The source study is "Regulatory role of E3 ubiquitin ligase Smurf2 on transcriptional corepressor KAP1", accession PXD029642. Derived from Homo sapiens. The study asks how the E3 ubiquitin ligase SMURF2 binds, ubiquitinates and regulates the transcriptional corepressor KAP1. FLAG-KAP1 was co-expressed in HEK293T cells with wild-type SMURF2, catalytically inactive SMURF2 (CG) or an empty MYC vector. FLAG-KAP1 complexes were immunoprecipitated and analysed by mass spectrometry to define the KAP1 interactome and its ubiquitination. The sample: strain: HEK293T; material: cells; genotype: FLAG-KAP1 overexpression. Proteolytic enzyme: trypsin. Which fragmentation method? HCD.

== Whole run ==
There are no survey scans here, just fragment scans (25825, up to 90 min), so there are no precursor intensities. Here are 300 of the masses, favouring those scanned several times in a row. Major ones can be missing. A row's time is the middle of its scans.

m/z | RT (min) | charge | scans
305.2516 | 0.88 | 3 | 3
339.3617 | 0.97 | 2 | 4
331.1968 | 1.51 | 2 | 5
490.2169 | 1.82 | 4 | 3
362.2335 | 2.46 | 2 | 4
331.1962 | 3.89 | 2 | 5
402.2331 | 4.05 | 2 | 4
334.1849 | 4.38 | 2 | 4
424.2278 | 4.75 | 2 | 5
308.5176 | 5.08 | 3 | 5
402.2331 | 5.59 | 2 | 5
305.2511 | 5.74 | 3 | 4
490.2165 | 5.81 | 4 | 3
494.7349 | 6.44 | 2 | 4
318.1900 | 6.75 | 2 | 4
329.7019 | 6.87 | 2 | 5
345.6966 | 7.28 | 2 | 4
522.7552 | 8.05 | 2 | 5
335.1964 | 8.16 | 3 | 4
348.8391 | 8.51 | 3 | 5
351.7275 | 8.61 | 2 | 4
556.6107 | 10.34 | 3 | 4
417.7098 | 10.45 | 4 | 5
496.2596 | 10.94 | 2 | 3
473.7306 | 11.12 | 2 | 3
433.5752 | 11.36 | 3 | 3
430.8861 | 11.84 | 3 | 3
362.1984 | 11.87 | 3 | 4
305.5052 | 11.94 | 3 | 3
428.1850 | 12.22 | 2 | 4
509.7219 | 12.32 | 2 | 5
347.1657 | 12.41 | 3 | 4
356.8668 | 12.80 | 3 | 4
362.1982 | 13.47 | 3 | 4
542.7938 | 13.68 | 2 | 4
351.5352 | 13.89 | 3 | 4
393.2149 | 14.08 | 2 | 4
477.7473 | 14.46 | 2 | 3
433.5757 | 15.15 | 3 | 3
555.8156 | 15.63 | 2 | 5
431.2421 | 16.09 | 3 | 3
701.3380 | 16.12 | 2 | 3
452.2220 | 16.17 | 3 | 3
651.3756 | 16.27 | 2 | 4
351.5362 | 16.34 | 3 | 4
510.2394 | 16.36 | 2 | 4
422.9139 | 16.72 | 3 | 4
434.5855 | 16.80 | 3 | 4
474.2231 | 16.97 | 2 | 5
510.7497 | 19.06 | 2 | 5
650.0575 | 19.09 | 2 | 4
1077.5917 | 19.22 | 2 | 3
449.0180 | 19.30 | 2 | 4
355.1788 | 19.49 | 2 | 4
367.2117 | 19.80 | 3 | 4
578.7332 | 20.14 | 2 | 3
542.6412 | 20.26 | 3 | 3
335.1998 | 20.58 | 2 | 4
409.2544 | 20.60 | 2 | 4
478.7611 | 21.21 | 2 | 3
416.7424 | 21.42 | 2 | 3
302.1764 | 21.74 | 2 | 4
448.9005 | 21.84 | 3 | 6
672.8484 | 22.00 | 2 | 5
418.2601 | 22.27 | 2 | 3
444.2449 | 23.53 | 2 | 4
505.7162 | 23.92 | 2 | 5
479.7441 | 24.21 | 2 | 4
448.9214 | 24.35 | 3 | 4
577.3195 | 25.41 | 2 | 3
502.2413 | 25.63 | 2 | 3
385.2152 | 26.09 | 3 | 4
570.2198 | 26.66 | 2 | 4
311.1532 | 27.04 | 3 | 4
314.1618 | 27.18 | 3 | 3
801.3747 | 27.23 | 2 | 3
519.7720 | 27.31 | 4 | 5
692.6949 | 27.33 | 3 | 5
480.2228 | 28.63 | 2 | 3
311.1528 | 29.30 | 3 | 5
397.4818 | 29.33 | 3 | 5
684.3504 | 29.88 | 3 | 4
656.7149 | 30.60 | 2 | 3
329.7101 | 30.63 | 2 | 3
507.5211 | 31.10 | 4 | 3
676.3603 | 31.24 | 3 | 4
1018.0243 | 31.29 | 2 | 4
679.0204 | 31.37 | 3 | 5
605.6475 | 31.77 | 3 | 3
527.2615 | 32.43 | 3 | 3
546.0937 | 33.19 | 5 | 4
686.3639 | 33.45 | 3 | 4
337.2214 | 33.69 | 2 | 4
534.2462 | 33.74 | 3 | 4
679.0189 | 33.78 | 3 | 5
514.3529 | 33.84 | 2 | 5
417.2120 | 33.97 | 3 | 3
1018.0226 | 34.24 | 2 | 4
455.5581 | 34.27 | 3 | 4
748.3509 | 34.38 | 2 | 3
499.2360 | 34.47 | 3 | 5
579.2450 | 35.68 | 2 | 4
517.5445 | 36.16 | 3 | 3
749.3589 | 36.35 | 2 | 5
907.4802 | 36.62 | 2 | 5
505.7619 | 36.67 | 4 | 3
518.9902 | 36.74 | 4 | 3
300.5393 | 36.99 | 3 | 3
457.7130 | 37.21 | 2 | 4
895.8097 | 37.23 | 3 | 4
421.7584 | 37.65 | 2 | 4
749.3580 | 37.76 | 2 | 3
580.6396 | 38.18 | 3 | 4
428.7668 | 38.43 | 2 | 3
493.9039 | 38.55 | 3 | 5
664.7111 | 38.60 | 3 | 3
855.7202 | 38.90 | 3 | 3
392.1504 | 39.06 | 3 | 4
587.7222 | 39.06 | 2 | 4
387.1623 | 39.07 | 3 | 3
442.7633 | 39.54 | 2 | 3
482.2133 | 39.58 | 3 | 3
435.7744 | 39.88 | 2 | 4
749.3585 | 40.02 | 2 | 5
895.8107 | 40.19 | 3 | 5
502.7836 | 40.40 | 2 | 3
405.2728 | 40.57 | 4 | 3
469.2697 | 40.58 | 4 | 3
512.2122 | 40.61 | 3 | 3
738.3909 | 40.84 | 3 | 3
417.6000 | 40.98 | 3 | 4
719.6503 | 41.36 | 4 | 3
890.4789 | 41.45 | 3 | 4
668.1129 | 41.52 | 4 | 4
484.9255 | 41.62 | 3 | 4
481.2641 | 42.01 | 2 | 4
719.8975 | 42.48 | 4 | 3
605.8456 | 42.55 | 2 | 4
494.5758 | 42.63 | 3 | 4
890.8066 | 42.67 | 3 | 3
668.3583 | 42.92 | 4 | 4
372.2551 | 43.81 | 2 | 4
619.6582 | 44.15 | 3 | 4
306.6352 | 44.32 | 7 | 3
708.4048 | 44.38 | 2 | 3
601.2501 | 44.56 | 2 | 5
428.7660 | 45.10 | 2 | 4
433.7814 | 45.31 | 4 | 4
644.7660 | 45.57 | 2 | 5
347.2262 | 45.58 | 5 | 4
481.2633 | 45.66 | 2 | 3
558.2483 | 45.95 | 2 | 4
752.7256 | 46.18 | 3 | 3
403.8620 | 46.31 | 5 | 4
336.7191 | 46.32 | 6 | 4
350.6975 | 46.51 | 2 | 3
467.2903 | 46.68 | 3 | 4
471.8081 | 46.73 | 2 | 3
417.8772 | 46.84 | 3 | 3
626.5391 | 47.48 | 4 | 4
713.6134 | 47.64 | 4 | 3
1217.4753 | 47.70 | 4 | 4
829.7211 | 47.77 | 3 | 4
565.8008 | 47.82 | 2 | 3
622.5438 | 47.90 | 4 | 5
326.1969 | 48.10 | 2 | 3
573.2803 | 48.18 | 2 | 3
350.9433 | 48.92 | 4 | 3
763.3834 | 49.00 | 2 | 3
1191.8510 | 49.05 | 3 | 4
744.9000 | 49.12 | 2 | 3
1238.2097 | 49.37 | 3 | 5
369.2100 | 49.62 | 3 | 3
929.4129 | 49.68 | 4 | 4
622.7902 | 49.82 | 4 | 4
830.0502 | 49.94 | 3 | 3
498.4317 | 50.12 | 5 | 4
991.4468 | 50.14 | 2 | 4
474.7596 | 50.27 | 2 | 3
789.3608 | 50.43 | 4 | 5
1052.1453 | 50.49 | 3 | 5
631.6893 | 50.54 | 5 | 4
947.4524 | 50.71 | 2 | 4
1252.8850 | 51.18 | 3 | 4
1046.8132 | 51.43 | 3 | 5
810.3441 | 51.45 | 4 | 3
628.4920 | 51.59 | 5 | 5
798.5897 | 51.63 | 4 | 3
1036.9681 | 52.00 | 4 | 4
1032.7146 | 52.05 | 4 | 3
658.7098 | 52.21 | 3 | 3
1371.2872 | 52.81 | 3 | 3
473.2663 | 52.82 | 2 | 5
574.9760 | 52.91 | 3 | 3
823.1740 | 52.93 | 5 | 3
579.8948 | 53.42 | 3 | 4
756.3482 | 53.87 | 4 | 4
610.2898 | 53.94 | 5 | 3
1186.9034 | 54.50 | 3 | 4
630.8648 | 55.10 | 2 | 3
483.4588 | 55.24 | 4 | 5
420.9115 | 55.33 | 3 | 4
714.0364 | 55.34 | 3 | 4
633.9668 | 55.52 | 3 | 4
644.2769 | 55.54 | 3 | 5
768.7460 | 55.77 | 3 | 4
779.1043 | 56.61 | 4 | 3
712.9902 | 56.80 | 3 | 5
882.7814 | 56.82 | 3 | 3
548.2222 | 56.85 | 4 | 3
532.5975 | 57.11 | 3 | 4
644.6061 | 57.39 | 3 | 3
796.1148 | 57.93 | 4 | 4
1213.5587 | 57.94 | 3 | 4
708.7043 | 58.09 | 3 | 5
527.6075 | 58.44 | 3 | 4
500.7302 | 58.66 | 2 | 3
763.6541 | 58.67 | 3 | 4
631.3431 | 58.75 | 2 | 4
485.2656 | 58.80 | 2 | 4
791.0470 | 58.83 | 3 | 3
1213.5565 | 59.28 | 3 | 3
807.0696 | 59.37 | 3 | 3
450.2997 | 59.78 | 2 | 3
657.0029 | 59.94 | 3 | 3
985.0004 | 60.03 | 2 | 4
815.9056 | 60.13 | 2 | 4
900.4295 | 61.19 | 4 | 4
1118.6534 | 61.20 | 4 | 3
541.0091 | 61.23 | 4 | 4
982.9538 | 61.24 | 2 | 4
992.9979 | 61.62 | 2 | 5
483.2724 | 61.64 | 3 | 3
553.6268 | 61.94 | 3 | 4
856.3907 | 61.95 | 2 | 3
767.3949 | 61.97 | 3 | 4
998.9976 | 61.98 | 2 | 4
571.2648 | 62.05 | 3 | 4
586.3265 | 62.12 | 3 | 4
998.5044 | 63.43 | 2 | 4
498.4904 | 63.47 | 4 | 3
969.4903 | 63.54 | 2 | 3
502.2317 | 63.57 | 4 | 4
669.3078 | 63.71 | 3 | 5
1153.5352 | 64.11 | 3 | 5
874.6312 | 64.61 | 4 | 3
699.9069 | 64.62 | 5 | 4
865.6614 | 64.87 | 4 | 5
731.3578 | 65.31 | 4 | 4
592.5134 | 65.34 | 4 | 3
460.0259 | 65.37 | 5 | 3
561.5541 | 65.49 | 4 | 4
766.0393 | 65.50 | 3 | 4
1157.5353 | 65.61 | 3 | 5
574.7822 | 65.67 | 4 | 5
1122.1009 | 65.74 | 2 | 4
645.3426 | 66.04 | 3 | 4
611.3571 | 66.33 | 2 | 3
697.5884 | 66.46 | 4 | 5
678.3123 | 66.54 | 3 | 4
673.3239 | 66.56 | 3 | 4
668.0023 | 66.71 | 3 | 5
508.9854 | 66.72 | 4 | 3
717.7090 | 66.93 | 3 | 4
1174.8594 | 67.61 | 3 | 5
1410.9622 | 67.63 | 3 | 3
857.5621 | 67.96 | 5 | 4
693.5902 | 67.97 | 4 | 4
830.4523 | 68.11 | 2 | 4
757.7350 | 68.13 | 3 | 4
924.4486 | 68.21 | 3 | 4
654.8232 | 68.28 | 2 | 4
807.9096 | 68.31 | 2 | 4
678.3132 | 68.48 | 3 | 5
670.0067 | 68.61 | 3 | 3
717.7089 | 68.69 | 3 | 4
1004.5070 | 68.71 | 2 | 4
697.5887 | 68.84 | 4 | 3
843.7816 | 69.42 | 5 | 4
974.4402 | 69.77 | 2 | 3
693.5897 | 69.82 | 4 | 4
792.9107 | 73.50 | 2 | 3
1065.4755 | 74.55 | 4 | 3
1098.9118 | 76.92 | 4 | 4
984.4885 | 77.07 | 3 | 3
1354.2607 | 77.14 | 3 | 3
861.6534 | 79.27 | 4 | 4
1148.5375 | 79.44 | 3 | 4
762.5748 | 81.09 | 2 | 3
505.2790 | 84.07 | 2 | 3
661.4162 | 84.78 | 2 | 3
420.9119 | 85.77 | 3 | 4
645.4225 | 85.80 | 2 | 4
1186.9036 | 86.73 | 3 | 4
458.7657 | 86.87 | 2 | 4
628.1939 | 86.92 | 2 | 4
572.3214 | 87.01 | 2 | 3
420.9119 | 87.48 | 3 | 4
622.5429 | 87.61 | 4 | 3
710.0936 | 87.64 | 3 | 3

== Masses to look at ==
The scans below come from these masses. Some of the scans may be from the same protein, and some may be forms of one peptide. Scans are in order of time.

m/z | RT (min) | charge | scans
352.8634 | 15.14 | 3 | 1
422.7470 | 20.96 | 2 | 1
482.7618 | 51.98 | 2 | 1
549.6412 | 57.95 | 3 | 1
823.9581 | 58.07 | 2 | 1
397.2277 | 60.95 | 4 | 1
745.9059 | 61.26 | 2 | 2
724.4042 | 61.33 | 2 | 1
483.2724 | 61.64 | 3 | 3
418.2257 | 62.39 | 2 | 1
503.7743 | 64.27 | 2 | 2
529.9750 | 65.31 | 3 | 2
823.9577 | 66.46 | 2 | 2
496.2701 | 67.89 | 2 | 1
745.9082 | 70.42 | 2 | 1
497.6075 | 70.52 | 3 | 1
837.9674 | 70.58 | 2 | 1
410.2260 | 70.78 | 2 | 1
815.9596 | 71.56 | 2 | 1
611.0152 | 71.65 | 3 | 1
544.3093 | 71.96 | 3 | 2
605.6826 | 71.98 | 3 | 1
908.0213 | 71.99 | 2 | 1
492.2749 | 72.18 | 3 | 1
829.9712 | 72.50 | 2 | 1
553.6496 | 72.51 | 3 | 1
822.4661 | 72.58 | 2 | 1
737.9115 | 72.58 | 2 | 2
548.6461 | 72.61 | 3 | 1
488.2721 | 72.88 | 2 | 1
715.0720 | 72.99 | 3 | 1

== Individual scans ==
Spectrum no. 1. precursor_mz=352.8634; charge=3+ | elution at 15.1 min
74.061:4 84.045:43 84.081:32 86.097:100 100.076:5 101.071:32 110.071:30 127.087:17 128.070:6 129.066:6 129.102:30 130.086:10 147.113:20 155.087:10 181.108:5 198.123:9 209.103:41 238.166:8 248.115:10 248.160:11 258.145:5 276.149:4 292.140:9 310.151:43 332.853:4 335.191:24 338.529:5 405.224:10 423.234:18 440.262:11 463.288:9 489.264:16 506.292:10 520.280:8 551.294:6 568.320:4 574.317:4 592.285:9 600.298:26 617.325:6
Peak assignments:
147.113: y1 +K
74.061: y1²⁺
248.160: y2 +T
335.191: y3 +S
506.292: y4 +K[Carbamyl]
209.103: b2 +HA
310.151: b3 +T
423.234: b4 +L
551.294: b5 +Q
276.149: b5²⁺
129.102: y1-H2O
130.086: y1-NH3
489.264: y4-NH3
617.325: y5-NH3
292.140: b3-H2O
181.108: a2
84.045: imm Q-NH3
84.081: imm K-NH3
86.097: imm L/I
101.071: imm Q
110.071: imm H
Proposed sequence: HATLQK[Carbamyl]STK
Estimated probability: 90%
Other candidates: none close
Protein: Transcription intermediary factor 1-beta (TRIM28, Q13263)

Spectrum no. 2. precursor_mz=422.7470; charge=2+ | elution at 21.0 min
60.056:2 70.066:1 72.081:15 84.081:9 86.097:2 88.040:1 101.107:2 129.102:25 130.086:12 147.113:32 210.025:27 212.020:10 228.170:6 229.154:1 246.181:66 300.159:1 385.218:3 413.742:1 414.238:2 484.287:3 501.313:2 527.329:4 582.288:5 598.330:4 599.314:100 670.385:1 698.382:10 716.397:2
Peak assignments:
147.113: y1 +K
246.181: y2 +V
385.218: b3 +RVQ[Deamidated]
484.287: b4 +V
599.314: b5 +D
300.159: b5²⁺
698.382: b6 +V
129.102: y1-H2O
130.086: y1-NH3
228.170: y2-H2O
229.154: y2-NH3
582.288: b5-NH3
670.385: a6
413.742: precursor-H2O²⁺
414.238: precursor-NH3²⁺
72.081: imm V
84.081: imm K-NH3
88.040: imm D
101.107: imm K
Proposed sequence: RVQ[Deamidated]VDVK
Estimated probability: 95%
Other candidates: none close
Protein: Transcription intermediary factor 1-beta (TRIM28, Q13263)

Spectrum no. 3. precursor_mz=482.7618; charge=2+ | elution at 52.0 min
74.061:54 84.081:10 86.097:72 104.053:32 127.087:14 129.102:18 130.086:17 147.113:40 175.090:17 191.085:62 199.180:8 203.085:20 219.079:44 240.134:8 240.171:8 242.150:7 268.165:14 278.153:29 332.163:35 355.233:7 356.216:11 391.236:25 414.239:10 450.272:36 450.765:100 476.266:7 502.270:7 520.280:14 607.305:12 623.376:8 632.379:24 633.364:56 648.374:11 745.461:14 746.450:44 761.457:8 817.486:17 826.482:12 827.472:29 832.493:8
Peak assignments:
147.113: y1 +K
278.153: y2 +M
391.236: y3 +I
520.280: y4 +Q[Deamidated]
633.364: y5 +L
746.450: y6 +I
817.486: y7 +A
219.079: b2 +M[Oxidation]A
332.163: b3 +I
129.102: y1-H2O
130.086: y1-NH3
502.270: y4-H2O
268.165: b3-CH4SO
623.376: b6-CH4SO
191.085: a2
450.765: precursor-CH4SO²⁺
356.216: internal ILQ[Deamidated]
84.081: imm K-NH3
86.097: imm L/I
104.053: imm M
Proposed sequence: M[Oxidation]AILQ[Deamidated]IMK
Estimated probability: 99%
Other candidates: none close
Protein: Transcription intermediary factor 1-beta (TRIM28, Q13263)

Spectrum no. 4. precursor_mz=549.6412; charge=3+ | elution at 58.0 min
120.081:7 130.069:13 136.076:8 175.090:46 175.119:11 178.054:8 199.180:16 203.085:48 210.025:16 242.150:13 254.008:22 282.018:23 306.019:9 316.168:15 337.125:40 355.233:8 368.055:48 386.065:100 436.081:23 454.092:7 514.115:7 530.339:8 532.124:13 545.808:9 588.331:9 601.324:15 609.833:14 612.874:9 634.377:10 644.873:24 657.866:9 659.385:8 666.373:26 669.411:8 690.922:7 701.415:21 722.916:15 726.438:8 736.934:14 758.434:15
Peak assignments:
175.119: y1 +R
530.339: y4 +LNK
659.385: y5 +E
545.808: y8²⁺ +IM[Oxidation]K[Carbamyl]
609.833: y9²⁺ +Q
666.373: y10²⁺ +L
722.916: y11²⁺ +I
758.434: y12²⁺ +A
203.085: b2 +MA
316.168: b3 +I
601.324: y9-NH3²⁺
634.377: y10-CH4SO²⁺
657.866: y10-NH3²⁺
690.922: y11-CH4SO²⁺
726.438: y12-CH4SO²⁺
175.090: a2
355.233: internal ILQ
Proposed sequence: MAILQIM[Oxidation]K[Carbamyl]ELNKR
Estimated probability: 80%
Other candidates: something else (confidence 20%)
Protein: Transcription intermediary factor 1-beta (TRIM28, Q13263), if the peptide is right

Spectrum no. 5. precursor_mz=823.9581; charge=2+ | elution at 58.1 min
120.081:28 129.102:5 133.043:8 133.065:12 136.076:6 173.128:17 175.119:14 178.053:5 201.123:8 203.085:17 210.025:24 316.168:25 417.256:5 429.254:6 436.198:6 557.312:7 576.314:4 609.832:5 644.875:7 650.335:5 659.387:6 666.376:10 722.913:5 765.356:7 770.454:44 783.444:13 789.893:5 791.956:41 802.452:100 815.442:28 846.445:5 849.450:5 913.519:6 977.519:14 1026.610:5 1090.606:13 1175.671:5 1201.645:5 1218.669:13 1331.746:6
Peak assignments:
175.119: y1 +R
417.256: y3 +NK
659.387: y5 +EL
977.519: y7 +M[Oxidation]K[Carbamyl]
1090.606: y8 +I
1218.669: y9 +Q
609.832: y9²⁺
1331.746: y10 +L
666.376: y10²⁺
722.913: y11²⁺ +I
203.085: b2 +MA
316.168: b3 +I
429.254: b4 +L
557.312: b5 +Q
913.519: y7-CH4SO
1026.610: y8-CH4SO
1201.645: y9-NH3
791.956: precursor-CH4SO²⁺
815.442: precursor-NH3²⁺
Proposed sequence: MAILQIM[Oxidation]K[Carbamyl]ELNKR
Estimated probability: 90%
Other candidates: none close
Protein: Transcription intermediary factor 1-beta (TRIM28, Q13263)

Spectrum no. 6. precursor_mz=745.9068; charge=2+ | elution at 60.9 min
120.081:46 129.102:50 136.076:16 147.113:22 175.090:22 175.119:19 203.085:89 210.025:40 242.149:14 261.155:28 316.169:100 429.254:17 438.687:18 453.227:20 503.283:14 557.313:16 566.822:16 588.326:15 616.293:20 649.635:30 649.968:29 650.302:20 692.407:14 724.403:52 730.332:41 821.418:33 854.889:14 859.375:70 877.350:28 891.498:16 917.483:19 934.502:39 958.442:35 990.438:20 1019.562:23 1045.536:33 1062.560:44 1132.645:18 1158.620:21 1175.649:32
Compared with scan 5, this peptide measures about 156.10 Da lighter. Shared peaks include scan 5's b2, b3, b4 and b5. Shifted by that mass: scan 5's y3 to 261.155 (y2 here), y5 to 503.283 (y4 here), y7 to 821.418 (y6 here), y8 to 934.502 (y7 here), y9 to 1062.560 (y8 here).
Peak assignments:
147.113: y1 +K
261.155: y2 +N
503.283: y4 +EL
821.418: y6 +M[Oxidation]K[Carbamyl]
934.502: y7 +I
1062.560: y8 +Q
1175.649: y9 +L
588.326: y9²⁺
203.085: b2 +MA
316.169: b3 +I
429.254: b4 +L
557.313: b5 +Q
129.102: y1-H2O
917.483: y7-NH3
1045.536: y8-NH3
1158.620: y9-NH3
175.090: a2
242.149: internal LQ
Proposed sequence: MAILQIM[Oxidation]K[Carbamyl]ELNK
Estimated probability: 90%
Other candidates: none close
Protein: Transcription intermediary factor 1-beta (TRIM28, Q13263)

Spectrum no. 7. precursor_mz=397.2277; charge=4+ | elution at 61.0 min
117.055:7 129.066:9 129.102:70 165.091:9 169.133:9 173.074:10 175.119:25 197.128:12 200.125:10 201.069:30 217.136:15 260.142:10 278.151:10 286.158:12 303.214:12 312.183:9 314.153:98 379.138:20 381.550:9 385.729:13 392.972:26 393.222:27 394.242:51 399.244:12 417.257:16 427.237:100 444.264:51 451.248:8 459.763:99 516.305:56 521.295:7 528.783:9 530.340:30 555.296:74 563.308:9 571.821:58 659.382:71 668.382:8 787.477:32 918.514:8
Peak assignments: no ion series assigned
Proposed sequence: not identified

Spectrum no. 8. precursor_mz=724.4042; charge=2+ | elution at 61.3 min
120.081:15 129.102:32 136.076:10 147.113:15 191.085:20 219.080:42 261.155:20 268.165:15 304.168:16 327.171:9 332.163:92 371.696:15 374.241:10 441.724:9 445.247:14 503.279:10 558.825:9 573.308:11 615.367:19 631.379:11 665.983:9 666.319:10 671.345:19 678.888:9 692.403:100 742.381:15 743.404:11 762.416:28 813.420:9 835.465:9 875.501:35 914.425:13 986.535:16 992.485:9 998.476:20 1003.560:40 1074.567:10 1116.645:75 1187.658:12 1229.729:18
Against scan 6, the neutral mass is about 43.01 Da lighter. Shared peaks include that scan's y1, y2 and y4.
Peak assignments:
147.113: y1 +K
261.155: y2 +N
374.241: y3 +L
503.279: y4 +E
631.379: y5 +K
762.416: y6 +M
875.501: y7 +I
1003.560: y8 +Q
1116.645: y9 +L
558.825: y9²⁺
1229.729: y10 +I
615.367: y10²⁺
219.080: b2 +M[Oxidation]A
332.163: b3 +I
445.247: b4 +L
573.308: b5 +Q
1074.567: b9
1187.658: b10 +L
129.102: y1-H2O
986.535: y8-NH3
268.165: b3-CH4SO
191.085: a2
304.168: a3
692.403: precursor-CH4SO²⁺
Proposed sequence: M[Oxidation]AILQIMKELNK
Estimated probability: 99%
Other candidates: none close
Protein: Transcription intermediary factor 1-beta (TRIM28, Q13263)

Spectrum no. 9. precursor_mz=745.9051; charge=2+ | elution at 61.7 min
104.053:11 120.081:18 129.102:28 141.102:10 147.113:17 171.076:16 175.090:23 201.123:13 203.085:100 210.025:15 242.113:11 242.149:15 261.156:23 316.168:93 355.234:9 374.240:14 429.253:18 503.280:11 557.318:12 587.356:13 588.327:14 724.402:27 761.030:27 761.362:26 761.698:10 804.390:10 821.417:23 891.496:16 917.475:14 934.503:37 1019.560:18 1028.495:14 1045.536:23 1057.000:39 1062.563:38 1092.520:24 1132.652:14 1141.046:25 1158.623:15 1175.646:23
The same precursor as scan 6. The peaks in common include scan 6's y1, y2, y4, y6, y7, y8, y9 and y9²⁺.
Peak assignments:
147.113: y1 +K
261.156: y2 +N
374.240: y3 +L
503.280: y4 +E
821.417: y6 +M[Oxidation]K[Carbamyl]
934.503: y7 +I
1062.563: y8 +Q
1175.646: y9 +L
588.327: y9²⁺
203.085: b2 +MA
316.168: b3 +I
429.253: b4 +L
557.318: b5 +Q
129.102: y1-H2O
804.390: y6-NH3
917.475: y7-NH3
1045.536: y8-NH3
1158.623: y9-NH3
175.090: a2
242.149: internal LQ
355.234: internal ILQ
104.053: imm M
Proposed sequence: MAILQIM[Oxidation]K[Carbamyl]ELNK
Estimated probability: 90%
Other candidates: none close
Protein: Transcription intermediary factor 1-beta (TRIM28, Q13263)

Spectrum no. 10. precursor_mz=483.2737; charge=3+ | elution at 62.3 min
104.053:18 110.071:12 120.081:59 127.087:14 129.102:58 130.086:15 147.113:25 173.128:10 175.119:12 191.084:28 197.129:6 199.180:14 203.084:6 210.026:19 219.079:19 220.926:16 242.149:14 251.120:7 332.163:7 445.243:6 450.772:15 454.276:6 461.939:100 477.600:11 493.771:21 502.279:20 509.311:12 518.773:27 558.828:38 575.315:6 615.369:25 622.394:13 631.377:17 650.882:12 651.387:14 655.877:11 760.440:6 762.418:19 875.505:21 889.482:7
Same neutral mass as scan 8, at another charge. Recurring here: that scan's b3, b4, y1, y5, y6, y7, y9²⁺ and y10²⁺.
Peak assignments:
147.113: y1 +K
631.377: y5
762.418: y6 +M
875.505: y7 +I
502.279: y8²⁺ +Q
558.828: y9²⁺ +L
615.369: y10²⁺ +I
650.882: y11²⁺ +A
219.079: b2 +M[Oxidation]A
332.163: b3 +I
445.243: b4 +L
129.102: y1-H2O
130.086: y1-NH3
493.771: y8-NH3²⁺
509.311: b5-CH4SO
622.394: b6-CH4SO
191.084: a2
461.939: precursor-CH4SO³⁺
477.600: precursor-NH3³⁺
104.053: imm M
651.387: y11²⁺ M+1
Proposed sequence: M[Oxidation]AILQIMKELNK
Estimated probability: 99%
Other candidates: none close
Protein: Transcription intermediary factor 1-beta (TRIM28, Q13263)

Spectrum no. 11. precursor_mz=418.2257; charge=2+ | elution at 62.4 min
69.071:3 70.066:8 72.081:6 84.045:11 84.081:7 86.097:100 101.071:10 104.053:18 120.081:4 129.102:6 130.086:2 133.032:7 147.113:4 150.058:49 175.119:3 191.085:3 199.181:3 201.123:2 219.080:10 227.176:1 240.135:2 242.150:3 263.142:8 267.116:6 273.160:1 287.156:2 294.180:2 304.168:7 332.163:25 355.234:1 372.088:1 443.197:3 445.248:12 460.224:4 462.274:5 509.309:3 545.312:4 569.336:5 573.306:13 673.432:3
Against scan 8, the neutral mass is about 612.36 Da lighter. Recurring here: that scan's b2, b3, b4 and b5. Shifted by that mass: that scan's y6 to 150.058 (y1 here), y7 to 263.142 (y2 here).
Peak assignments:
150.058: y1 +M
263.142: y2 +I
219.080: b2 +M[Oxidation]A
332.163: b3 +I
445.248: b4 +L
573.306: b5 +Q
509.309: b5-CH4SO
191.085: a2
304.168: a3
545.312: a5
199.181: internal IL-CO
227.176: internal IL
242.150: internal LQ
355.234: internal ILQ
84.045: imm Q-NH3
86.097: imm L/I
101.071: imm Q
104.053: imm M
Proposed sequence: M[Oxidation]AILQIM
Estimated probability: 98%
Other candidates: none close
Protein: Transcription intermediary factor 1-beta (TRIM28, Q13263)

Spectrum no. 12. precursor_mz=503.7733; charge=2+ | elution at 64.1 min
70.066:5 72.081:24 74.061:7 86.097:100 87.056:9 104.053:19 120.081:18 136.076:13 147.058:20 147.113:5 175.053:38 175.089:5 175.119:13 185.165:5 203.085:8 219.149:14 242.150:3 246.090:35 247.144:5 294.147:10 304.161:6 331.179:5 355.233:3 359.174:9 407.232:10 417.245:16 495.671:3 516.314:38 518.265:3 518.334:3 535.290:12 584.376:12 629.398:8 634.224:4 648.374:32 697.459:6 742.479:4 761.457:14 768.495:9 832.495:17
Peak assignments:
147.113: y1 +K
294.147: y2 +M[Oxidation]
407.232: y3 +I
535.290: y4 +Q
648.374: y5 +L
761.457: y6 +I
832.495: y7 +A
175.053: b1 +[Carbamyl]-M
246.090: b2 +A
359.174: b3 +I
518.265: y4-NH3
584.376: y5-CH4SO
697.459: y6-CH4SO
768.495: y7-CH4SO
147.058: a1
331.179: a3
242.150: internal LQ
355.233: internal ILQ
86.097: imm L/I
104.053: imm M
Proposed sequence: [Carbamyl]-MAILQIM[Oxidation]K
Estimated probability: 90%
Other candidates: none close
Protein: Transcription intermediary factor 1-beta (TRIM28, Q13263)

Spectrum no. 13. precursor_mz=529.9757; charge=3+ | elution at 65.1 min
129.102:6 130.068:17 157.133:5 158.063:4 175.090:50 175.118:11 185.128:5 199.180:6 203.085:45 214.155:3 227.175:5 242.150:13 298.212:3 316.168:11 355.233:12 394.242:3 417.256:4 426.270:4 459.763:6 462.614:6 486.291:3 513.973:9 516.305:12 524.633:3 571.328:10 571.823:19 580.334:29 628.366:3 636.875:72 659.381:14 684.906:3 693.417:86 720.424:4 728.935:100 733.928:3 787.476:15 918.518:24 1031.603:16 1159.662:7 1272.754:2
Against scan 5, the neutral mass is about 59.00 Da lighter. Shared peaks include that scan's b2, b3, y1, y3 and y5. Shifted by that mass, divided by the ion's charge: that scan's y7 to 918.518, y8 to 1031.603, y9 to 1159.662, y9²⁺ to 580.334, y10 to 1272.754.
Peak assignments:
175.118: y1 +R
417.256: y3 +NK
659.381: y5 +EL
787.476: y6 +K
394.242: y6²⁺
918.518: y7 +M
459.763: y7²⁺
1031.603: y8 +I
516.305: y8²⁺
1159.662: y9 +Q
580.334: y9²⁺
1272.754: y10 +L
636.875: y10²⁺
693.417: y11²⁺ +I
462.614: y11³⁺
728.935: y12²⁺ +A
486.291: y12³⁺
203.085: b2 +MA
316.168: b3 +I
571.328: y9-H2O²⁺
571.823: y9-NH3²⁺
628.366: y10-NH3²⁺
684.906: y11-NH3²⁺
720.424: y12-NH3²⁺
175.090: a2
157.133: internal AI-CO
185.128: internal AI
199.180: internal IL-CO
214.155: internal LQ-CO
227.175: internal IL
242.150: internal LQ
298.212: internal AIL
355.233: internal ILQ
426.270: internal AILQ
Proposed sequence: MAILQIMKELNKR
Estimated probability: 99%
Other candidates: none close
Protein: Transcription intermediary factor 1-beta (TRIM28, Q13263)

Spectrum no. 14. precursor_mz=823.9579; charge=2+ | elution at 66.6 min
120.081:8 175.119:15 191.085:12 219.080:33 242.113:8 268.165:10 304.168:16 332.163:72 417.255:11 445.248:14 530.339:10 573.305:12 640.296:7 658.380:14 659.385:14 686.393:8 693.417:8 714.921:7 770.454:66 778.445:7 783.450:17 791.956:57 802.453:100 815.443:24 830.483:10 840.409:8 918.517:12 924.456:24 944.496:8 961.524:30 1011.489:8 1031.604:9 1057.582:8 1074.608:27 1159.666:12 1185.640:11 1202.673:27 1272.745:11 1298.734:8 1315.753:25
The same precursor as scan 5, but 9 min later. A modification may sit on another residue here, which would move the fragments between the two sites. Recurring here: that scan's y1, y3 and y5.
Peak assignments:
175.119: y1 +R
417.255: y3 +NK
530.339: y4 +L
659.385: y5 +E
830.483: y6 +K[Carbamyl]
961.524: y7 +M
1074.608: y8 +I
1202.673: y9 +Q
1315.753: y10 +L
658.380: y10²⁺
714.921: y11²⁺ +I
219.080: b2 +M[Oxidation]A
332.163: b3 +I
445.248: b4 +L
573.305: b5 +Q
686.393: b6 +I
944.496: y7-NH3
1057.582: y8-NH3
1185.640: y9-NH3
1298.734: y10-NH3
268.165: b3-CH4SO
191.085: a2
304.168: a3
791.956: precursor-CH4SO²⁺
815.443: precursor-NH3²⁺
Proposed sequence: M[Oxidation]AILQIMK[Carbamyl]ELNKR
Estimated probability: 90%
Other candidates: none close
Protein: Transcription intermediary factor 1-beta (TRIM28, Q13263)

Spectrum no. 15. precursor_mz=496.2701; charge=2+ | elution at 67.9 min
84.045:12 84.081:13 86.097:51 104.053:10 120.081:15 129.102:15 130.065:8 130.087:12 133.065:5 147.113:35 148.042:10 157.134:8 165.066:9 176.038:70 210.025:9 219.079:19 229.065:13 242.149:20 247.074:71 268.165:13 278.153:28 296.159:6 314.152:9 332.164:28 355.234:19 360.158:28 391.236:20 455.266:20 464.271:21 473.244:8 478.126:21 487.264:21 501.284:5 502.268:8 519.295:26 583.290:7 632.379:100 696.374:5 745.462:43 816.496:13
Against scan 3, this peptide measures about 27.02 Da heavier. Shared peaks include that scan's y1, y2 and y3.
Peak assignments:
147.113: y1 +K
278.153: y2 +M
391.236: y3 +I
519.295: y4 +Q
632.379: y5 +L
745.462: y6 +I
816.496: y7 +A
176.038: b1 +[Formyl]-M[Oxidation]
247.074: b2 +A
360.158: b3 +I
473.244: b4 +L
129.102: y1-H2O
130.087: y1-NH3
501.284: y4-H2O
502.268: y4-NH3
229.065: b2-H2O
296.159: b3-CH4SO
583.290: b5-H2O
696.374: b6-H2O
148.042: a1
219.079: a2
332.164: a3
464.271: precursor-CH4SO²⁺
487.264: precursor-H2O²⁺
242.149: internal LQ
355.234: internal ILQ
84.045: imm Q-NH3
84.081: imm K-NH3
86.097: imm L/I
104.053: imm M
Proposed sequence: [Formyl]-M[Oxidation]AILQIMK
Estimated probability: 90%
Other candidates: none close
Protein: Transcription intermediary factor 1-beta (TRIM28, Q13263)

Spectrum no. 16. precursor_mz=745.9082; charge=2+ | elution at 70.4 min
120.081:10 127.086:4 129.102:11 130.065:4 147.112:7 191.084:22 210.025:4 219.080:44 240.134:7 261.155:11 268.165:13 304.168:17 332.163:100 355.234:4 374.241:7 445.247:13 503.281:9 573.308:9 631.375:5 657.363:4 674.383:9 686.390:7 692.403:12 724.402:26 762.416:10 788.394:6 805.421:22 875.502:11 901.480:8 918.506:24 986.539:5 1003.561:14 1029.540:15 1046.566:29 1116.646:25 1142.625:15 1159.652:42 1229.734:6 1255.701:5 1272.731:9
The same precursor as scan 6, but 10 min later. A modification may sit on another residue here, which would move the fragments between the two sites. The peaks in common include scan 6's y1, y2 and y4.
Peak assignments:
147.112: y1 +K
261.155: y2 +N
374.241: y3 +L
503.281: y4 +E
674.383: y5 +K[Carbamyl]
805.421: y6 +M
918.506: y7 +I
1046.566: y8 +Q
1159.652: y9 +L
1272.731: y10 +I
219.080: b2 +M[Oxidation]A
332.163: b3 +I
445.247: b4 +L
573.308: b5 +Q
686.390: b6 +I
129.102: y1-H2O
788.394: y6-NH3
901.480: y7-NH3
1029.540: y8-NH3
1142.625: y9-NH3
1255.701: y10-NH3
268.165: b3-CH4SO
191.084: a2
304.168: a3
355.234: internal ILQ
Proposed sequence: M[Oxidation]AILQIMK[Carbamyl]ELNK
Estimated probability: 90%
Other candidates: none close
Protein: Transcription intermediary factor 1-beta (TRIM28, Q13263)

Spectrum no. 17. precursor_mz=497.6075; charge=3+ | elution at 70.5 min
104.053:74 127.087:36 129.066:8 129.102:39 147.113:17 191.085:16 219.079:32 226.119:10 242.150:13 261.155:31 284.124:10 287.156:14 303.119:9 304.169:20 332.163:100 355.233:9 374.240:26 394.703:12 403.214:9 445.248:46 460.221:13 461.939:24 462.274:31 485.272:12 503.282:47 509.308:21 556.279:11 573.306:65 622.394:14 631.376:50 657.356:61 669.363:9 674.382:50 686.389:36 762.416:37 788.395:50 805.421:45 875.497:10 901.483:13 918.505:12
The same neutral mass as scan 16, at another charge and at about the same time. Shared peaks include scan 16's b6, y1, y2, y3, y4, y5, y6 and y7.
Peak assignments:
147.113: y1 +K
261.155: y2 +N
374.240: y3 +L
503.282: y4 +E
674.382: y5 +K[Carbamyl]
805.421: y6 +M
403.214: y6²⁺
918.505: y7 +I
219.079: b2 +M[Oxidation]A
332.163: b3 +I
445.248: b4 +L
573.306: b5 +Q
686.389: b6 +I
129.102: y1-H2O
485.272: y4-H2O
657.356: y5-NH3
788.395: y6-NH3
394.703: y6-NH3²⁺
901.483: y7-NH3
509.308: b5-CH4SO
556.279: b5-NH3
622.394: b6-CH4SO
669.363: b6-NH3
191.085: a2
304.169: a3
242.150: internal LQ
355.233: internal ILQ
104.053: imm M
Proposed sequence: M[Oxidation]AILQIMK[Carbamyl]ELNK
Estimated probability: 90%
Other candidates: none close
Protein: Transcription intermediary factor 1-beta (TRIM28, Q13263)

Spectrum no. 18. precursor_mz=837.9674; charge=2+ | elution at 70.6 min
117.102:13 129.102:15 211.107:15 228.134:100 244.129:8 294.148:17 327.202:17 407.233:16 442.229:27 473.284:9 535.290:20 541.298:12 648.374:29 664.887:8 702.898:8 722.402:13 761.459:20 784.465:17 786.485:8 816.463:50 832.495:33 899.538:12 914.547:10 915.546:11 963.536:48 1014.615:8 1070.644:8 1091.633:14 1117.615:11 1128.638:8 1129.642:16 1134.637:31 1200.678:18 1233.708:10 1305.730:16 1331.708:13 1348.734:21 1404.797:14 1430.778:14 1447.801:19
Relative to scan 12, this peptide measures about 668.39 Da heavier. Recurring here: scan 12's y2, y3, y4, y5, y6 and y7.
Peak assignments:
294.148: y2 +M[Oxidation]K
407.233: y3 +I
535.290: y4 +Q
648.374: y5 +L
761.459: y6 +I
832.495: y7 +A
963.536: y8 +M
1134.637: y9 +K[Carbamyl]
1233.708: y10 +V
1348.734: y11 +D
1447.801: y12 +V
228.134: b2 +VQ
327.202: b3 +V
442.229: b4 +D
541.298: b5 +V
129.102: y1-H2O
899.538: y8-CH4SO
1070.644: y9-CH4SO
1117.615: y9-NH3
1331.708: y11-NH3
1430.778: y12-NH3
211.107: b2-NH3
Proposed sequence: VQVDVK[Carbamyl]MAILQIM[Oxidation]K
Estimated probability: 90%
Other candidates: none close
Protein: Transcription intermediary factor 1-beta (TRIM28, Q13263)

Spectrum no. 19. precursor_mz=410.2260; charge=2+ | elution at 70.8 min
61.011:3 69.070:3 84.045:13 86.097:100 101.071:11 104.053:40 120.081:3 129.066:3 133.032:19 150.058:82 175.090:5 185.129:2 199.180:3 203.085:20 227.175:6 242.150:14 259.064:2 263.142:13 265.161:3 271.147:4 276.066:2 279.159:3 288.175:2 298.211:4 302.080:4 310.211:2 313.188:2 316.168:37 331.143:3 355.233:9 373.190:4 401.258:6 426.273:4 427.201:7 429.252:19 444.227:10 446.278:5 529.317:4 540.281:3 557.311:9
Relative to scan 11, the neutral mass is about 16.00 Da lighter. Shared peaks include that scan's y1 and y2. Shifted by that mass: scan 11's b2 to 203.085, b3 to 316.168, b4 to 429.252, b5 to 557.311.
Peak assignments:
150.058: y1 +M
263.142: y2 +I
203.085: b2 +MA
316.168: b3 +I
429.252: b4 +L
557.311: b5 +Q
373.190: y3-H2O
540.281: b5-NH3
175.090: a2
288.175: a3
401.258: a4
529.317: a5
185.129: internal AI
199.180: internal IL-CO
227.175: internal IL
242.150: internal LQ
298.211: internal AIL
355.233: internal ILQ
426.273: internal AILQ
84.045: imm Q-NH3
86.097: imm L/I
101.071: imm Q
104.053: imm M
Proposed sequence: MAILQIM
Estimated probability: 95%
Other candidates: none close
Protein: Transcription intermediary factor 1-beta (TRIM28, Q13263)

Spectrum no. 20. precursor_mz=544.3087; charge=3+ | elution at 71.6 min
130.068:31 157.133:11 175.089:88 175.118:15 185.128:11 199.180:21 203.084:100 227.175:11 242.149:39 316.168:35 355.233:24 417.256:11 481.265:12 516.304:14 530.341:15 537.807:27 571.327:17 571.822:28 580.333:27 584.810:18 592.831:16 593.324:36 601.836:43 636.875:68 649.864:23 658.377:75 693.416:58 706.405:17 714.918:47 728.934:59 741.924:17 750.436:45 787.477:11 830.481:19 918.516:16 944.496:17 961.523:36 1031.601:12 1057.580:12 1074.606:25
Compared with scan 14, the neutral mass is about 16.00 Da lighter. Recurring here: that scan's y1, y3, y4, y6, y7, y8, y10²⁺ and y11²⁺. Shifted by that mass: scan 14's b2 to 203.084, b3 to 316.168.
Peak assignments:
175.118: y1 +R
417.256: y3 +NK
530.341: y4 +L
830.481: y6 +K[Carbamyl]E
961.523: y7 +M
481.265: y7²⁺
1074.606: y8 +I
537.807: y8²⁺
601.836: y9²⁺ +Q
658.377: y10²⁺ +L
714.918: y11²⁺ +I
750.436: y12²⁺ +A
203.084: b2 +MA
316.168: b3 +I
944.496: y7-NH3
1057.580: y8-NH3
592.831: y9-H2O²⁺
593.324: y9-NH3²⁺
649.864: y10-NH3²⁺
706.405: y11-NH3²⁺
741.924: y12-NH3²⁺
175.089: a2
157.133: internal AI-CO
185.128: internal AI
199.180: internal IL-CO
227.175: internal IL
242.149: internal LQ
355.233: internal ILQ
Proposed sequence: MAILQIMK[Carbamyl]ELNKR
Estimated probability: 85%
Other candidates: something else (confidence 15%)
Protein: Transcription intermediary factor 1-beta (TRIM28, Q13263)

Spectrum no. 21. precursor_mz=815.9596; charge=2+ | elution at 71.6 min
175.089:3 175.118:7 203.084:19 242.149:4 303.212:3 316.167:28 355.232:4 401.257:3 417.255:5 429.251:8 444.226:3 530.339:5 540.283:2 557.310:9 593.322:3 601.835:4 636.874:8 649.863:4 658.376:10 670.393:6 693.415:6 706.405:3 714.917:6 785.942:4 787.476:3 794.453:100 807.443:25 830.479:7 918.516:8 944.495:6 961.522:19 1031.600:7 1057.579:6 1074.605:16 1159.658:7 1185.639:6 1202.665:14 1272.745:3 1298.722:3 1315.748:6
Same neutral mass as scan 20, at another charge and at about the same time. Shared peaks include scan 20's y3, y4, y6, y7, y8, y9²⁺, y10²⁺ and y11²⁺.
Peak assignments:
175.118: y1 +R
303.212: y2 +K
417.255: y3 +N
530.339: y4 +L
830.479: y6 +K[Carbamyl]E
961.522: y7 +M
1074.605: y8 +I
1202.665: y9 +Q
601.835: y9²⁺
1315.748: y10 +L
658.376: y10²⁺
714.917: y11²⁺ +I
203.084: b2 +MA
316.167: b3 +I
429.251: b4 +L
557.310: b5 +Q
670.393: b6 +I
944.495: y7-NH3
1057.579: y8-NH3
1185.639: y9-NH3
593.322: y9-NH3²⁺
1298.722: y10-NH3
649.863: y10-NH3²⁺
706.405: y11-NH3²⁺
540.283: b5-NH3
175.089: a2
401.257: a4
807.443: precursor-NH3²⁺
242.149: internal LQ
355.232: internal ILQ
Proposed sequence: MAILQIMK[Carbamyl]ELNKR
Estimated probability: 90%
Other candidates: none close
Protein: Transcription intermediary factor 1-beta (TRIM28, Q13263)

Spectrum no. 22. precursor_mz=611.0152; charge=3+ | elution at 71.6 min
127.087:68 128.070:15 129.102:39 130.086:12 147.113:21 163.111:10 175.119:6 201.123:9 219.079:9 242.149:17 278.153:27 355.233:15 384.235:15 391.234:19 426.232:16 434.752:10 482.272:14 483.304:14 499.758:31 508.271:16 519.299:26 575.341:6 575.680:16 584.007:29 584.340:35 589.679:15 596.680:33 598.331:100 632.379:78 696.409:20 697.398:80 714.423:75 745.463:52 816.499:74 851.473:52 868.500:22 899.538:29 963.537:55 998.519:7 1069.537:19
Against scan 18, this peptide measures about 156.10 Da heavier. The peaks in common include scan 18's y8. Shifted by that mass: scan 18's b2 to 384.235 (b3 here), b3 to 483.304 (b4 here), b4 to 598.331 (b5 here), b5 to 697.398 (b6 here).
Peak assignments:
147.113: y1 +K
278.153: y2 +M
391.234: y3 +I
519.299: y4 +Q
632.379: y5 +L
745.463: y6 +I
816.499: y7 +A
963.537: y8 +M[Oxidation]
482.272: y8²⁺
384.235: b3 +RVQ
483.304: b4 +V
598.331: b5 +D
697.398: b6 +V
868.500: b7 +K[Carbamyl]
434.752: b7²⁺
508.271: b8²⁺ +M[Oxidation]
129.102: y1-H2O
130.086: y1-NH3
899.538: y8-CH4SO
851.473: b7-NH3
499.758: b8-NH3²⁺
1069.537: b9-NH3
589.679: precursor-CH4SO³⁺
219.079: internal M[Oxidation]A
242.149: internal LQ
355.233: internal ILQ
Proposed sequence: RVQVDVK[Carbamyl]M[Oxidation]AILQIMK
Estimated probability: 90%
Other candidates: none close
Protein: Transcription intermediary factor 1-beta (TRIM28, Q13263)

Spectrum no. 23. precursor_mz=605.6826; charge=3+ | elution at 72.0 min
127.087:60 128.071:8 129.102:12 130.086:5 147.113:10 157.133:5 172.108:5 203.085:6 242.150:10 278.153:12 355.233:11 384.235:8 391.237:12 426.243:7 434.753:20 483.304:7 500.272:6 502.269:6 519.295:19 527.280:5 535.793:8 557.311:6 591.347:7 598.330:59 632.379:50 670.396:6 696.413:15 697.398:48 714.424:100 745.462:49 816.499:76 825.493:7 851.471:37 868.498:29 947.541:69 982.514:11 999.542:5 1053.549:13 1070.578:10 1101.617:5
Relative to scan 22, this peptide measures about 16.00 Da lighter. Shared peaks include scan 22's b7²⁺, y1, y2, y3, y4, y5, y6 and y7. Moved by the same mass, divided by the ion's charge: scan 22's b8²⁺ to 500.272, y8 to 947.541.
Peak assignments:
147.113: y1 +K
278.153: y2 +M
391.237: y3 +I
519.295: y4 +Q
632.379: y5 +L
745.462: y6 +I
816.499: y7 +A
947.541: y8 +M
384.235: b3 +RVQ
483.304: b4 +V
598.330: b5 +D
697.398: b6 +V
868.498: b7 +K[Carbamyl]
434.753: b7²⁺
999.542: b8 +M
500.272: b8²⁺
1070.578: b9 +A
535.793: b9²⁺
129.102: y1-H2O
130.086: y1-NH3
502.269: y4-NH3
1101.617: y9-NH3
851.471: b7-NH3
426.243: b7-NH3²⁺
982.514: b8-NH3
1053.549: b9-NH3
527.280: b9-NH3²⁺
203.085: internal MA
242.150: internal LQ
355.233: internal ILQ
Proposed sequence: RVQVDVK[Carbamyl]MAILQIMK
Estimated probability: 90%
Other candidates: none close
Protein: Transcription intermediary factor 1-beta (TRIM28, Q13263)

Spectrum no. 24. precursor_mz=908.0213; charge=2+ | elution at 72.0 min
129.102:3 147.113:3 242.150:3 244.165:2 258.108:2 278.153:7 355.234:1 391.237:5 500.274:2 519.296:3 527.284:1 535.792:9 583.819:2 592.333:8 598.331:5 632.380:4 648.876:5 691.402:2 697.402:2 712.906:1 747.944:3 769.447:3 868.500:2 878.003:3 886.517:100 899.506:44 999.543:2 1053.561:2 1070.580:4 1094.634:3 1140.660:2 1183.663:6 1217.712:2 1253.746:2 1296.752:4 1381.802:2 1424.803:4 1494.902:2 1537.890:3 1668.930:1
The same neutral mass as scan 23, in a different charge state and at about the same time. The peaks in common include that scan's b8²⁺, b9, b9²⁺, y1, y2, y3, y4 and y5.
Peak assignments:
147.113: y1 +K
278.153: y2 +M
391.237: y3 +I
519.296: y4 +Q
632.380: y5 +L
1217.712: y10
598.331: b5
697.402: b6 +V
868.500: b7 +K[Carbamyl]
999.543: b8 +M
500.274: b8²⁺
1070.580: b9 +A
535.792: b9²⁺
1183.663: b10 +I
592.333: b10²⁺
1296.752: b11 +L
648.876: b11²⁺
1424.803: b12 +Q
712.906: b12²⁺
1537.890: b13 +I
769.447: b13²⁺
1668.930: b14 +M
129.102: y1-H2O
1053.561: b9-NH3
527.284: b9-NH3²⁺
583.819: b10-NH3²⁺
899.506: precursor-NH3²⁺
242.150: internal LQ
355.234: internal ILQ
Proposed sequence: RVQVDVK[Carbamyl]MAILQIMK
Estimated probability: 90%
Other candidates: none close
Protein: Transcription intermediary factor 1-beta (TRIM28, Q13263)

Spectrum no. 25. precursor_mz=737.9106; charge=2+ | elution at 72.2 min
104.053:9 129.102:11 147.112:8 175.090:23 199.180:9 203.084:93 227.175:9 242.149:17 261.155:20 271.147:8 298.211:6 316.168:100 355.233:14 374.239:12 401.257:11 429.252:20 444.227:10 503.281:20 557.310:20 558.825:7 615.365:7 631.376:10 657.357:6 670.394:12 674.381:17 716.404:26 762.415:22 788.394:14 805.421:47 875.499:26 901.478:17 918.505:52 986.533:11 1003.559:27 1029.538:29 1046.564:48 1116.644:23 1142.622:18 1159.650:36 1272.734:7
Compared with scan 9, this peptide measures about 15.99 Da lighter. The peaks in common include scan 9's b2, b3, b4, b5, y1, y2, y3 and y4. Moved by the same mass: that scan's y6 to 805.421, y7 to 918.505, y8 to 1046.564, y9 to 1159.650.
Peak assignments:
147.112: y1 +K
261.155: y2 +N
374.239: y3 +L
503.281: y4 +E
674.381: y5 +K[Carbamyl]
805.421: y6 +M
918.505: y7 +I
1046.564: y8 +Q
1159.650: y9 +L
1272.734: y10 +I
203.084: b2 +MA
316.168: b3 +I
429.252: b4 +L
557.310: b5 +Q
670.394: b6 +I
129.102: y1-H2O
657.357: y5-NH3
788.394: y6-NH3
901.478: y7-NH3
1029.538: y8-NH3
1142.622: y9-NH3
175.090: a2
401.257: a4
199.180: internal IL-CO
227.175: internal IL
242.149: internal LQ
298.211: internal AIL
355.233: internal ILQ
104.053: imm M
Proposed sequence: MAILQIMK[Carbamyl]ELNK
Estimated probability: 90%
Other candidates: none close
Protein: Transcription intermediary factor 1-beta (TRIM28, Q13263)

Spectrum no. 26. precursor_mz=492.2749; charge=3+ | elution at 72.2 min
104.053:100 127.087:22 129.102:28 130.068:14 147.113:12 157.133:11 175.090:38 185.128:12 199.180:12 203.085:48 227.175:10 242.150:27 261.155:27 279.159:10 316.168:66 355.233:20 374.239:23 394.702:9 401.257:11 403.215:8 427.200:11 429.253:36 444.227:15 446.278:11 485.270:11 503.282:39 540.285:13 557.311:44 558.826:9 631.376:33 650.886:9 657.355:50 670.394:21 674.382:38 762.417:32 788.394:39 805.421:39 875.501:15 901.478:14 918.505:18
The same neutral mass as scan 25, at another charge and at about the same time. Recurring here: that scan's b6, y1, y2, y3, y4, y5, y6 and y7.
Peak assignments:
147.113: y1 +K
261.155: y2 +N
374.239: y3 +L
503.282: y4 +E
674.382: y5 +K[Carbamyl]
805.421: y6 +M
403.215: y6²⁺
918.505: y7 +I
203.085: b2 +MA
316.168: b3 +I
429.253: b4 +L
557.311: b5 +Q
670.394: b6 +I
129.102: y1-H2O
485.270: y4-H2O
657.355: y5-NH3
788.394: y6-NH3
394.702: y6-NH3²⁺
901.478: y7-NH3
540.285: b5-NH3
175.090: a2
401.257: a4
157.133: internal AI-CO
185.128: internal AI
199.180: internal IL-CO
227.175: internal IL
242.150: internal LQ
355.233: internal ILQ
104.053: imm M
Proposed sequence: MAILQIMK[Carbamyl]ELNK
Estimated probability: 90%
Other candidates: none close
Protein: Transcription intermediary factor 1-beta (TRIM28, Q13263)

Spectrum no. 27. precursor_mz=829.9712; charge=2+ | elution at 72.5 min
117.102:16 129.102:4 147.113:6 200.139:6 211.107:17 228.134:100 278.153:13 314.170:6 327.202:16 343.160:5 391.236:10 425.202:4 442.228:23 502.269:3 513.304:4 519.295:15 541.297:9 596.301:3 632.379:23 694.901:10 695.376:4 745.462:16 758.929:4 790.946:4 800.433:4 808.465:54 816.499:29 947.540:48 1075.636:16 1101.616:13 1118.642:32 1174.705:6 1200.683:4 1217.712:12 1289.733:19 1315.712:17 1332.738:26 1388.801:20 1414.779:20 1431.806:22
Against scan 18, the neutral mass is about 15.99 Da lighter. Shared peaks include that scan's b2, b3, b4 and b5. Moved by the same mass: scan 18's y2 to 278.153, y3 to 391.236, y4 to 519.295, y5 to 632.379, y6 to 745.462.
Peak assignments:
147.113: y1 +K
278.153: y2 +M
391.236: y3 +I
519.295: y4 +Q
632.379: y5 +L
745.462: y6 +I
816.499: y7 +A
947.540: y8 +M
1118.642: y9 +K[Carbamyl]
1217.712: y10 +V
1332.738: y11 +D
1431.806: y12 +V
228.134: b2 +VQ
327.202: b3 +V
442.228: b4 +D
541.297: b5 +V
129.102: y1-H2O
502.269: y4-NH3
1101.616: y9-NH3
1200.683: y10-NH3
1315.712: y11-NH3
1414.779: y12-NH3
211.107: b2-NH3
425.202: b4-NH3
695.376: b6-NH3
200.139: a2
513.304: a5
314.170: internal VDV
343.160: internal QVD
Proposed sequence: VQVDVK[Carbamyl]MAILQIMK
Estimated probability: 90%
Other candidates: none close
Protein: Transcription intermediary factor 1-beta (TRIM28, Q13263)

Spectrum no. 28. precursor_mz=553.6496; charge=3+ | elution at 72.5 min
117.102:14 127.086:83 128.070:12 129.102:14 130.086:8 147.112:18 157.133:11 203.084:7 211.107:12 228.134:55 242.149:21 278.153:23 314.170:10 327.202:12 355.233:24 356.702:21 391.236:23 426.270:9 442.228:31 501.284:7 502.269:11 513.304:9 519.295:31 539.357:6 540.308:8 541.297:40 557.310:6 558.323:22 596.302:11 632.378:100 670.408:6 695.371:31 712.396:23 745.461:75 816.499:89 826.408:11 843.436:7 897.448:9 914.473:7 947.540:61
Peak assignments: no ion series assigned
Proposed sequence: none found

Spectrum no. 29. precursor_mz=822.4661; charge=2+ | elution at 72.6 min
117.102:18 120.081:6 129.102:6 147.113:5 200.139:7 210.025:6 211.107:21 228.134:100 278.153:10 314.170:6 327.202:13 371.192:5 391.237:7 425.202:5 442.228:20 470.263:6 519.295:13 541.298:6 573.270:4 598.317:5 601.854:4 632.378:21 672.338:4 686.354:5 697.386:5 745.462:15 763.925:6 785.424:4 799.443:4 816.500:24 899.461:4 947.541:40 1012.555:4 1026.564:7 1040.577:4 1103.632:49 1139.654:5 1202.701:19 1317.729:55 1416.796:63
Compared with scan 27, the neutral mass is about 15.01 Da lighter. The peaks in common include that scan's y1, y2, y3, y4, y5, y6, y7 and y8. Shifted by that mass: that scan's y9 to 1103.632, y10 to 1202.701, y11 to 1317.729, y12 to 1416.796.
Peak assignments:
147.113: y1 +K
278.153: y2 +M
391.237: y3 +I
519.295: y4 +Q
632.378: y5 +L
745.462: y6 +I
816.500: y7 +A
947.541: y8 +M
1103.632: y9 +K[Formyl]
1202.701: y10 +V
601.854: y10²⁺
1317.729: y11 +D
1416.796: y12 +V
228.134: b2 +VQ
327.202: b3 +V
442.228: b4 +D
541.298: b5 +V
697.386: b6 +K[Formyl]
899.461: b8 +MA
1012.555: b9 +I
129.102: y1-H2O
763.925: y13-H2O²⁺
211.107: b2-NH3
425.202: b4-NH3
200.139: a2
314.170: internal VDV
371.192: internal DVK[Formyl]
470.263: internal VDVK[Formyl]
Proposed sequence: VQVDVK[Formyl]MAILQIMK
Estimated probability: 90%
Other candidates: none close
Protein: Transcription intermediary factor 1-beta (TRIM28, Q13263)

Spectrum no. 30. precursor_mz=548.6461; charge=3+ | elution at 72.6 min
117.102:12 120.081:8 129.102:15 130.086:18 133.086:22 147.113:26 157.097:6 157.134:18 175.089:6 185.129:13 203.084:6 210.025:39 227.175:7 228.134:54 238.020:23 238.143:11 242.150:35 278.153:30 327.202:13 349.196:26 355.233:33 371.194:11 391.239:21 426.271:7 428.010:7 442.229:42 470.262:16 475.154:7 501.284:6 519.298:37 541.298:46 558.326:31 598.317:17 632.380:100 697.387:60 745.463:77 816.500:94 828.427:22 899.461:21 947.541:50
The same neutral mass as scan 29, in a different charge state and at about the same time. Shared peaks include that scan's y1, y2, y3, y4, y5, y6, y7 and y8.
Peak assignments:
147.113: y1 +K
278.153: y2 +M
391.239: y3 +I
519.298: y4 +Q
632.380: y5 +L
745.463: y6 +I
816.500: y7 +A
947.541: y8 +M
228.134: b2 +VQ
327.202: b3 +V
442.229: b4 +D
541.298: b5 +V
697.387: b6 +K[Formyl]
349.196: b6²⁺
828.427: b7 +M
899.461: b8 +A
129.102: y1-H2O
130.086: y1-NH3
501.284: y4-H2O
157.134: internal AI-CO
175.089: internal MA-CO
185.129: internal AI
203.084: internal MA
227.175: internal IL
242.150: internal LQ
355.233: internal ILQ
371.194: internal DVK[Formyl]
426.271: internal AILQ
470.262: internal VDVK[Formyl]
Proposed sequence: VQVDVK[Formyl]MAILQIMK
Estimated probability: 90%
Other candidates: none close
Protein: Transcription intermediary factor 1-beta (TRIM28, Q13263)

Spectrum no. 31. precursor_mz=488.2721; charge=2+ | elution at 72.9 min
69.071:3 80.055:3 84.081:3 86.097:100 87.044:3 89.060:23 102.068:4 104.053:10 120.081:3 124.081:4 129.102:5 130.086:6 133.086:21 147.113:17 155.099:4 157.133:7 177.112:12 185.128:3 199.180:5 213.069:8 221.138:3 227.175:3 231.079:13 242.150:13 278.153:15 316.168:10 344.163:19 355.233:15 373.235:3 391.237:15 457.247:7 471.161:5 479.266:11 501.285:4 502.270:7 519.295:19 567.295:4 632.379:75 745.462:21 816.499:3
Compared with scan 15, this peptide measures about 16.00 Da lighter. Shared peaks include that scan's y1, y2, y3, y4, y5, y6 and y7. Shifted by that mass: that scan's b2 to 231.079, b3 to 344.163, b4 to 457.247.
Peak assignments:
147.113: y1 +K
278.153: y2 +M
391.237: y3 +I
519.295: y4 +Q
632.379: y5 +L
745.462: y6 +I
373.235: y6²⁺
816.499: y7 +A
231.079: b2 +[Formyl]-MA
344.163: b3 +I
457.247: b4 +L
129.102: y1-H2O
130.086: y1-NH3
501.285: y4-H2O
502.270: y4-NH3
213.069: b2-H2O
567.295: b5-H2O
316.168: a3
479.266: precursor-H2O²⁺
157.133: internal AI-CO
185.128: internal AI
199.180: internal IL-CO
227.175: internal IL
242.150: internal LQ
355.233: internal ILQ
84.081: imm K-NH3
86.097: imm L/I
104.053: imm M
Proposed sequence: [Formyl]-MAILQIMK
Estimated probability: 85%
Other candidates: something else (confidence 15%)
Protein: Transcription intermediary factor 1-beta (TRIM28, Q13263)

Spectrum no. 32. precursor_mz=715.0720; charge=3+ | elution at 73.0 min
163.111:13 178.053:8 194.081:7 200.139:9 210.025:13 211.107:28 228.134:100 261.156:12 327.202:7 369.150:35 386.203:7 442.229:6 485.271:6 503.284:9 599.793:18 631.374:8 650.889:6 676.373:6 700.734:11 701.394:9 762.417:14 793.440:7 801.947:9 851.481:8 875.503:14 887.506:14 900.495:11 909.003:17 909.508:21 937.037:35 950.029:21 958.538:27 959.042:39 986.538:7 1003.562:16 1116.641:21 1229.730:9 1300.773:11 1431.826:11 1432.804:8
Relative to scan 27, the neutral mass is about 484.27 Da heavier. The peaks in common include that scan's b2, b3 and b4. Moved by the same mass: that scan's y1 to 631.374 (y5 here), y2 to 762.417 (y6 here), y3 to 875.503 (y7 here), y4 to 1003.562 (y8 here), y5 to 1116.641 (y9 here).
Peak assignments:
261.156: y2 +NK
503.284: y4 +EL
631.374: y5 +K
762.417: y6 +M
875.503: y7 +I
1003.562: y8 +Q
1116.641: y9 +L
1229.730: y10 +I
1300.773: y11 +A
650.889: y11²⁺
801.947: y13²⁺ +K[Carbamyl]M
851.481: y14²⁺ +V
909.003: y15²⁺ +D
958.538: y16²⁺ +V
228.134: b2 +VQ
327.202: b3 +V
442.229: b4 +D
485.271: y4-H2O
986.538: y8-NH3
793.440: y13-NH3²⁺
900.495: y15-NH3²⁺
950.029: y16-NH3²⁺
211.107: b2-NH3
200.139: a2
386.203: internal DVK[Carbamyl]
909.508: y15²⁺ M+1
959.042: y16²⁺ M+1
Proposed sequence: VQVDVK[Carbamyl]MAILQIMKELNK
Estimated probability: 90%
Other candidates: none close
Protein: Transcription intermediary factor 1-beta (TRIM28, Q13263)

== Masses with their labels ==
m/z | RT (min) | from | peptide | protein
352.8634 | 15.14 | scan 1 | HATLQK[Carbamyl]STK | TRIM28
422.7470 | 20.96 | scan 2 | RVQ[Deamidated]VDVK | TRIM28
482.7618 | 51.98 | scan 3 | M[Oxidation]AILQ[Deamidated]IMK | TRIM28
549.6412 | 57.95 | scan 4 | MAILQIM[Oxidation]K[Carbamyl]ELNKR (uncertain) | TRIM28, if the peptide is right
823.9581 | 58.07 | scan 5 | MAILQIM[Oxidation]K[Carbamyl]ELNKR | TRIM28
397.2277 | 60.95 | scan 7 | unlabelled | -
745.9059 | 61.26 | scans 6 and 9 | MAILQIM[Oxidation]K[Carbamyl]ELNK | TRIM28
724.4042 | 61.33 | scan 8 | M[Oxidation]AILQIMKELNK | TRIM28
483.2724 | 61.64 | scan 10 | M[Oxidation]AILQIMKELNK | TRIM28
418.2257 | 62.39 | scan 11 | M[Oxidation]AILQIM | TRIM28
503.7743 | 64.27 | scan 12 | [Carbamyl]-MAILQIM[Oxidation]K | TRIM28
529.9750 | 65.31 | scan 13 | MAILQIMKELNKR | TRIM28
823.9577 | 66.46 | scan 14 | M[Oxidation]AILQIMK[Carbamyl]ELNKR | TRIM28
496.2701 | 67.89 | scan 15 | [Formyl]-M[Oxidation]AILQIMK | TRIM28
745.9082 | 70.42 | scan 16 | M[Oxidation]AILQIMK[Carbamyl]ELNK | TRIM28
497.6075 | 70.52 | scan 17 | M[Oxidation]AILQIMK[Carbamyl]ELNK | TRIM28
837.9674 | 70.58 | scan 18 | VQVDVK[Carbamyl]MAILQIM[Oxidation]K | TRIM28
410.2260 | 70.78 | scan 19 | MAILQIM | TRIM28
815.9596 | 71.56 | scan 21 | MAILQIMK[Carbamyl]ELNKR | TRIM28
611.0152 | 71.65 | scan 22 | RVQVDVK[Carbamyl]M[Oxidation]AILQIMK | TRIM28
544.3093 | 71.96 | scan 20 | MAILQIMK[Carbamyl]ELNKR | TRIM28
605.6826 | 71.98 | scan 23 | RVQVDVK[Carbamyl]MAILQIMK | TRIM28
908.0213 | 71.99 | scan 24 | RVQVDVK[Carbamyl]MAILQIMK | TRIM28
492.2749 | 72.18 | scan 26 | MAILQIMK[Carbamyl]ELNK | TRIM28
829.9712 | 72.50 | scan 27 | VQVDVK[Carbamyl]MAILQIMK | TRIM28
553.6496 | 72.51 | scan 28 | unlabelled | -
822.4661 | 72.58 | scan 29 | VQVDVK[Formyl]MAILQIMK | TRIM28
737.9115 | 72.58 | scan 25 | MAILQIMK[Carbamyl]ELNK | TRIM28
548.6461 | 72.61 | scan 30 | VQVDVK[Formyl]MAILQIMK | TRIM28
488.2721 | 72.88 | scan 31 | [Formyl]-MAILQIMK | TRIM28
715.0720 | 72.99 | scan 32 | VQVDVK[Carbamyl]MAILQIMKELNK | TRIM28

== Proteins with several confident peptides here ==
- Scans 1, 2, 3, 5, 6, 8, 9, 10, 11, 12, 13, 14, 15, 16, 17, 18, 19, 20, 21, 22, 23, 24, 25, 26, 27, 29, 30, 31 and 32: 9 peptides of Transcription intermediary factor 1-beta (TRIM28, Q13263). These scans cover residues 267-275 and 290-309 of its 835 residues. Scan 4 may belong here too.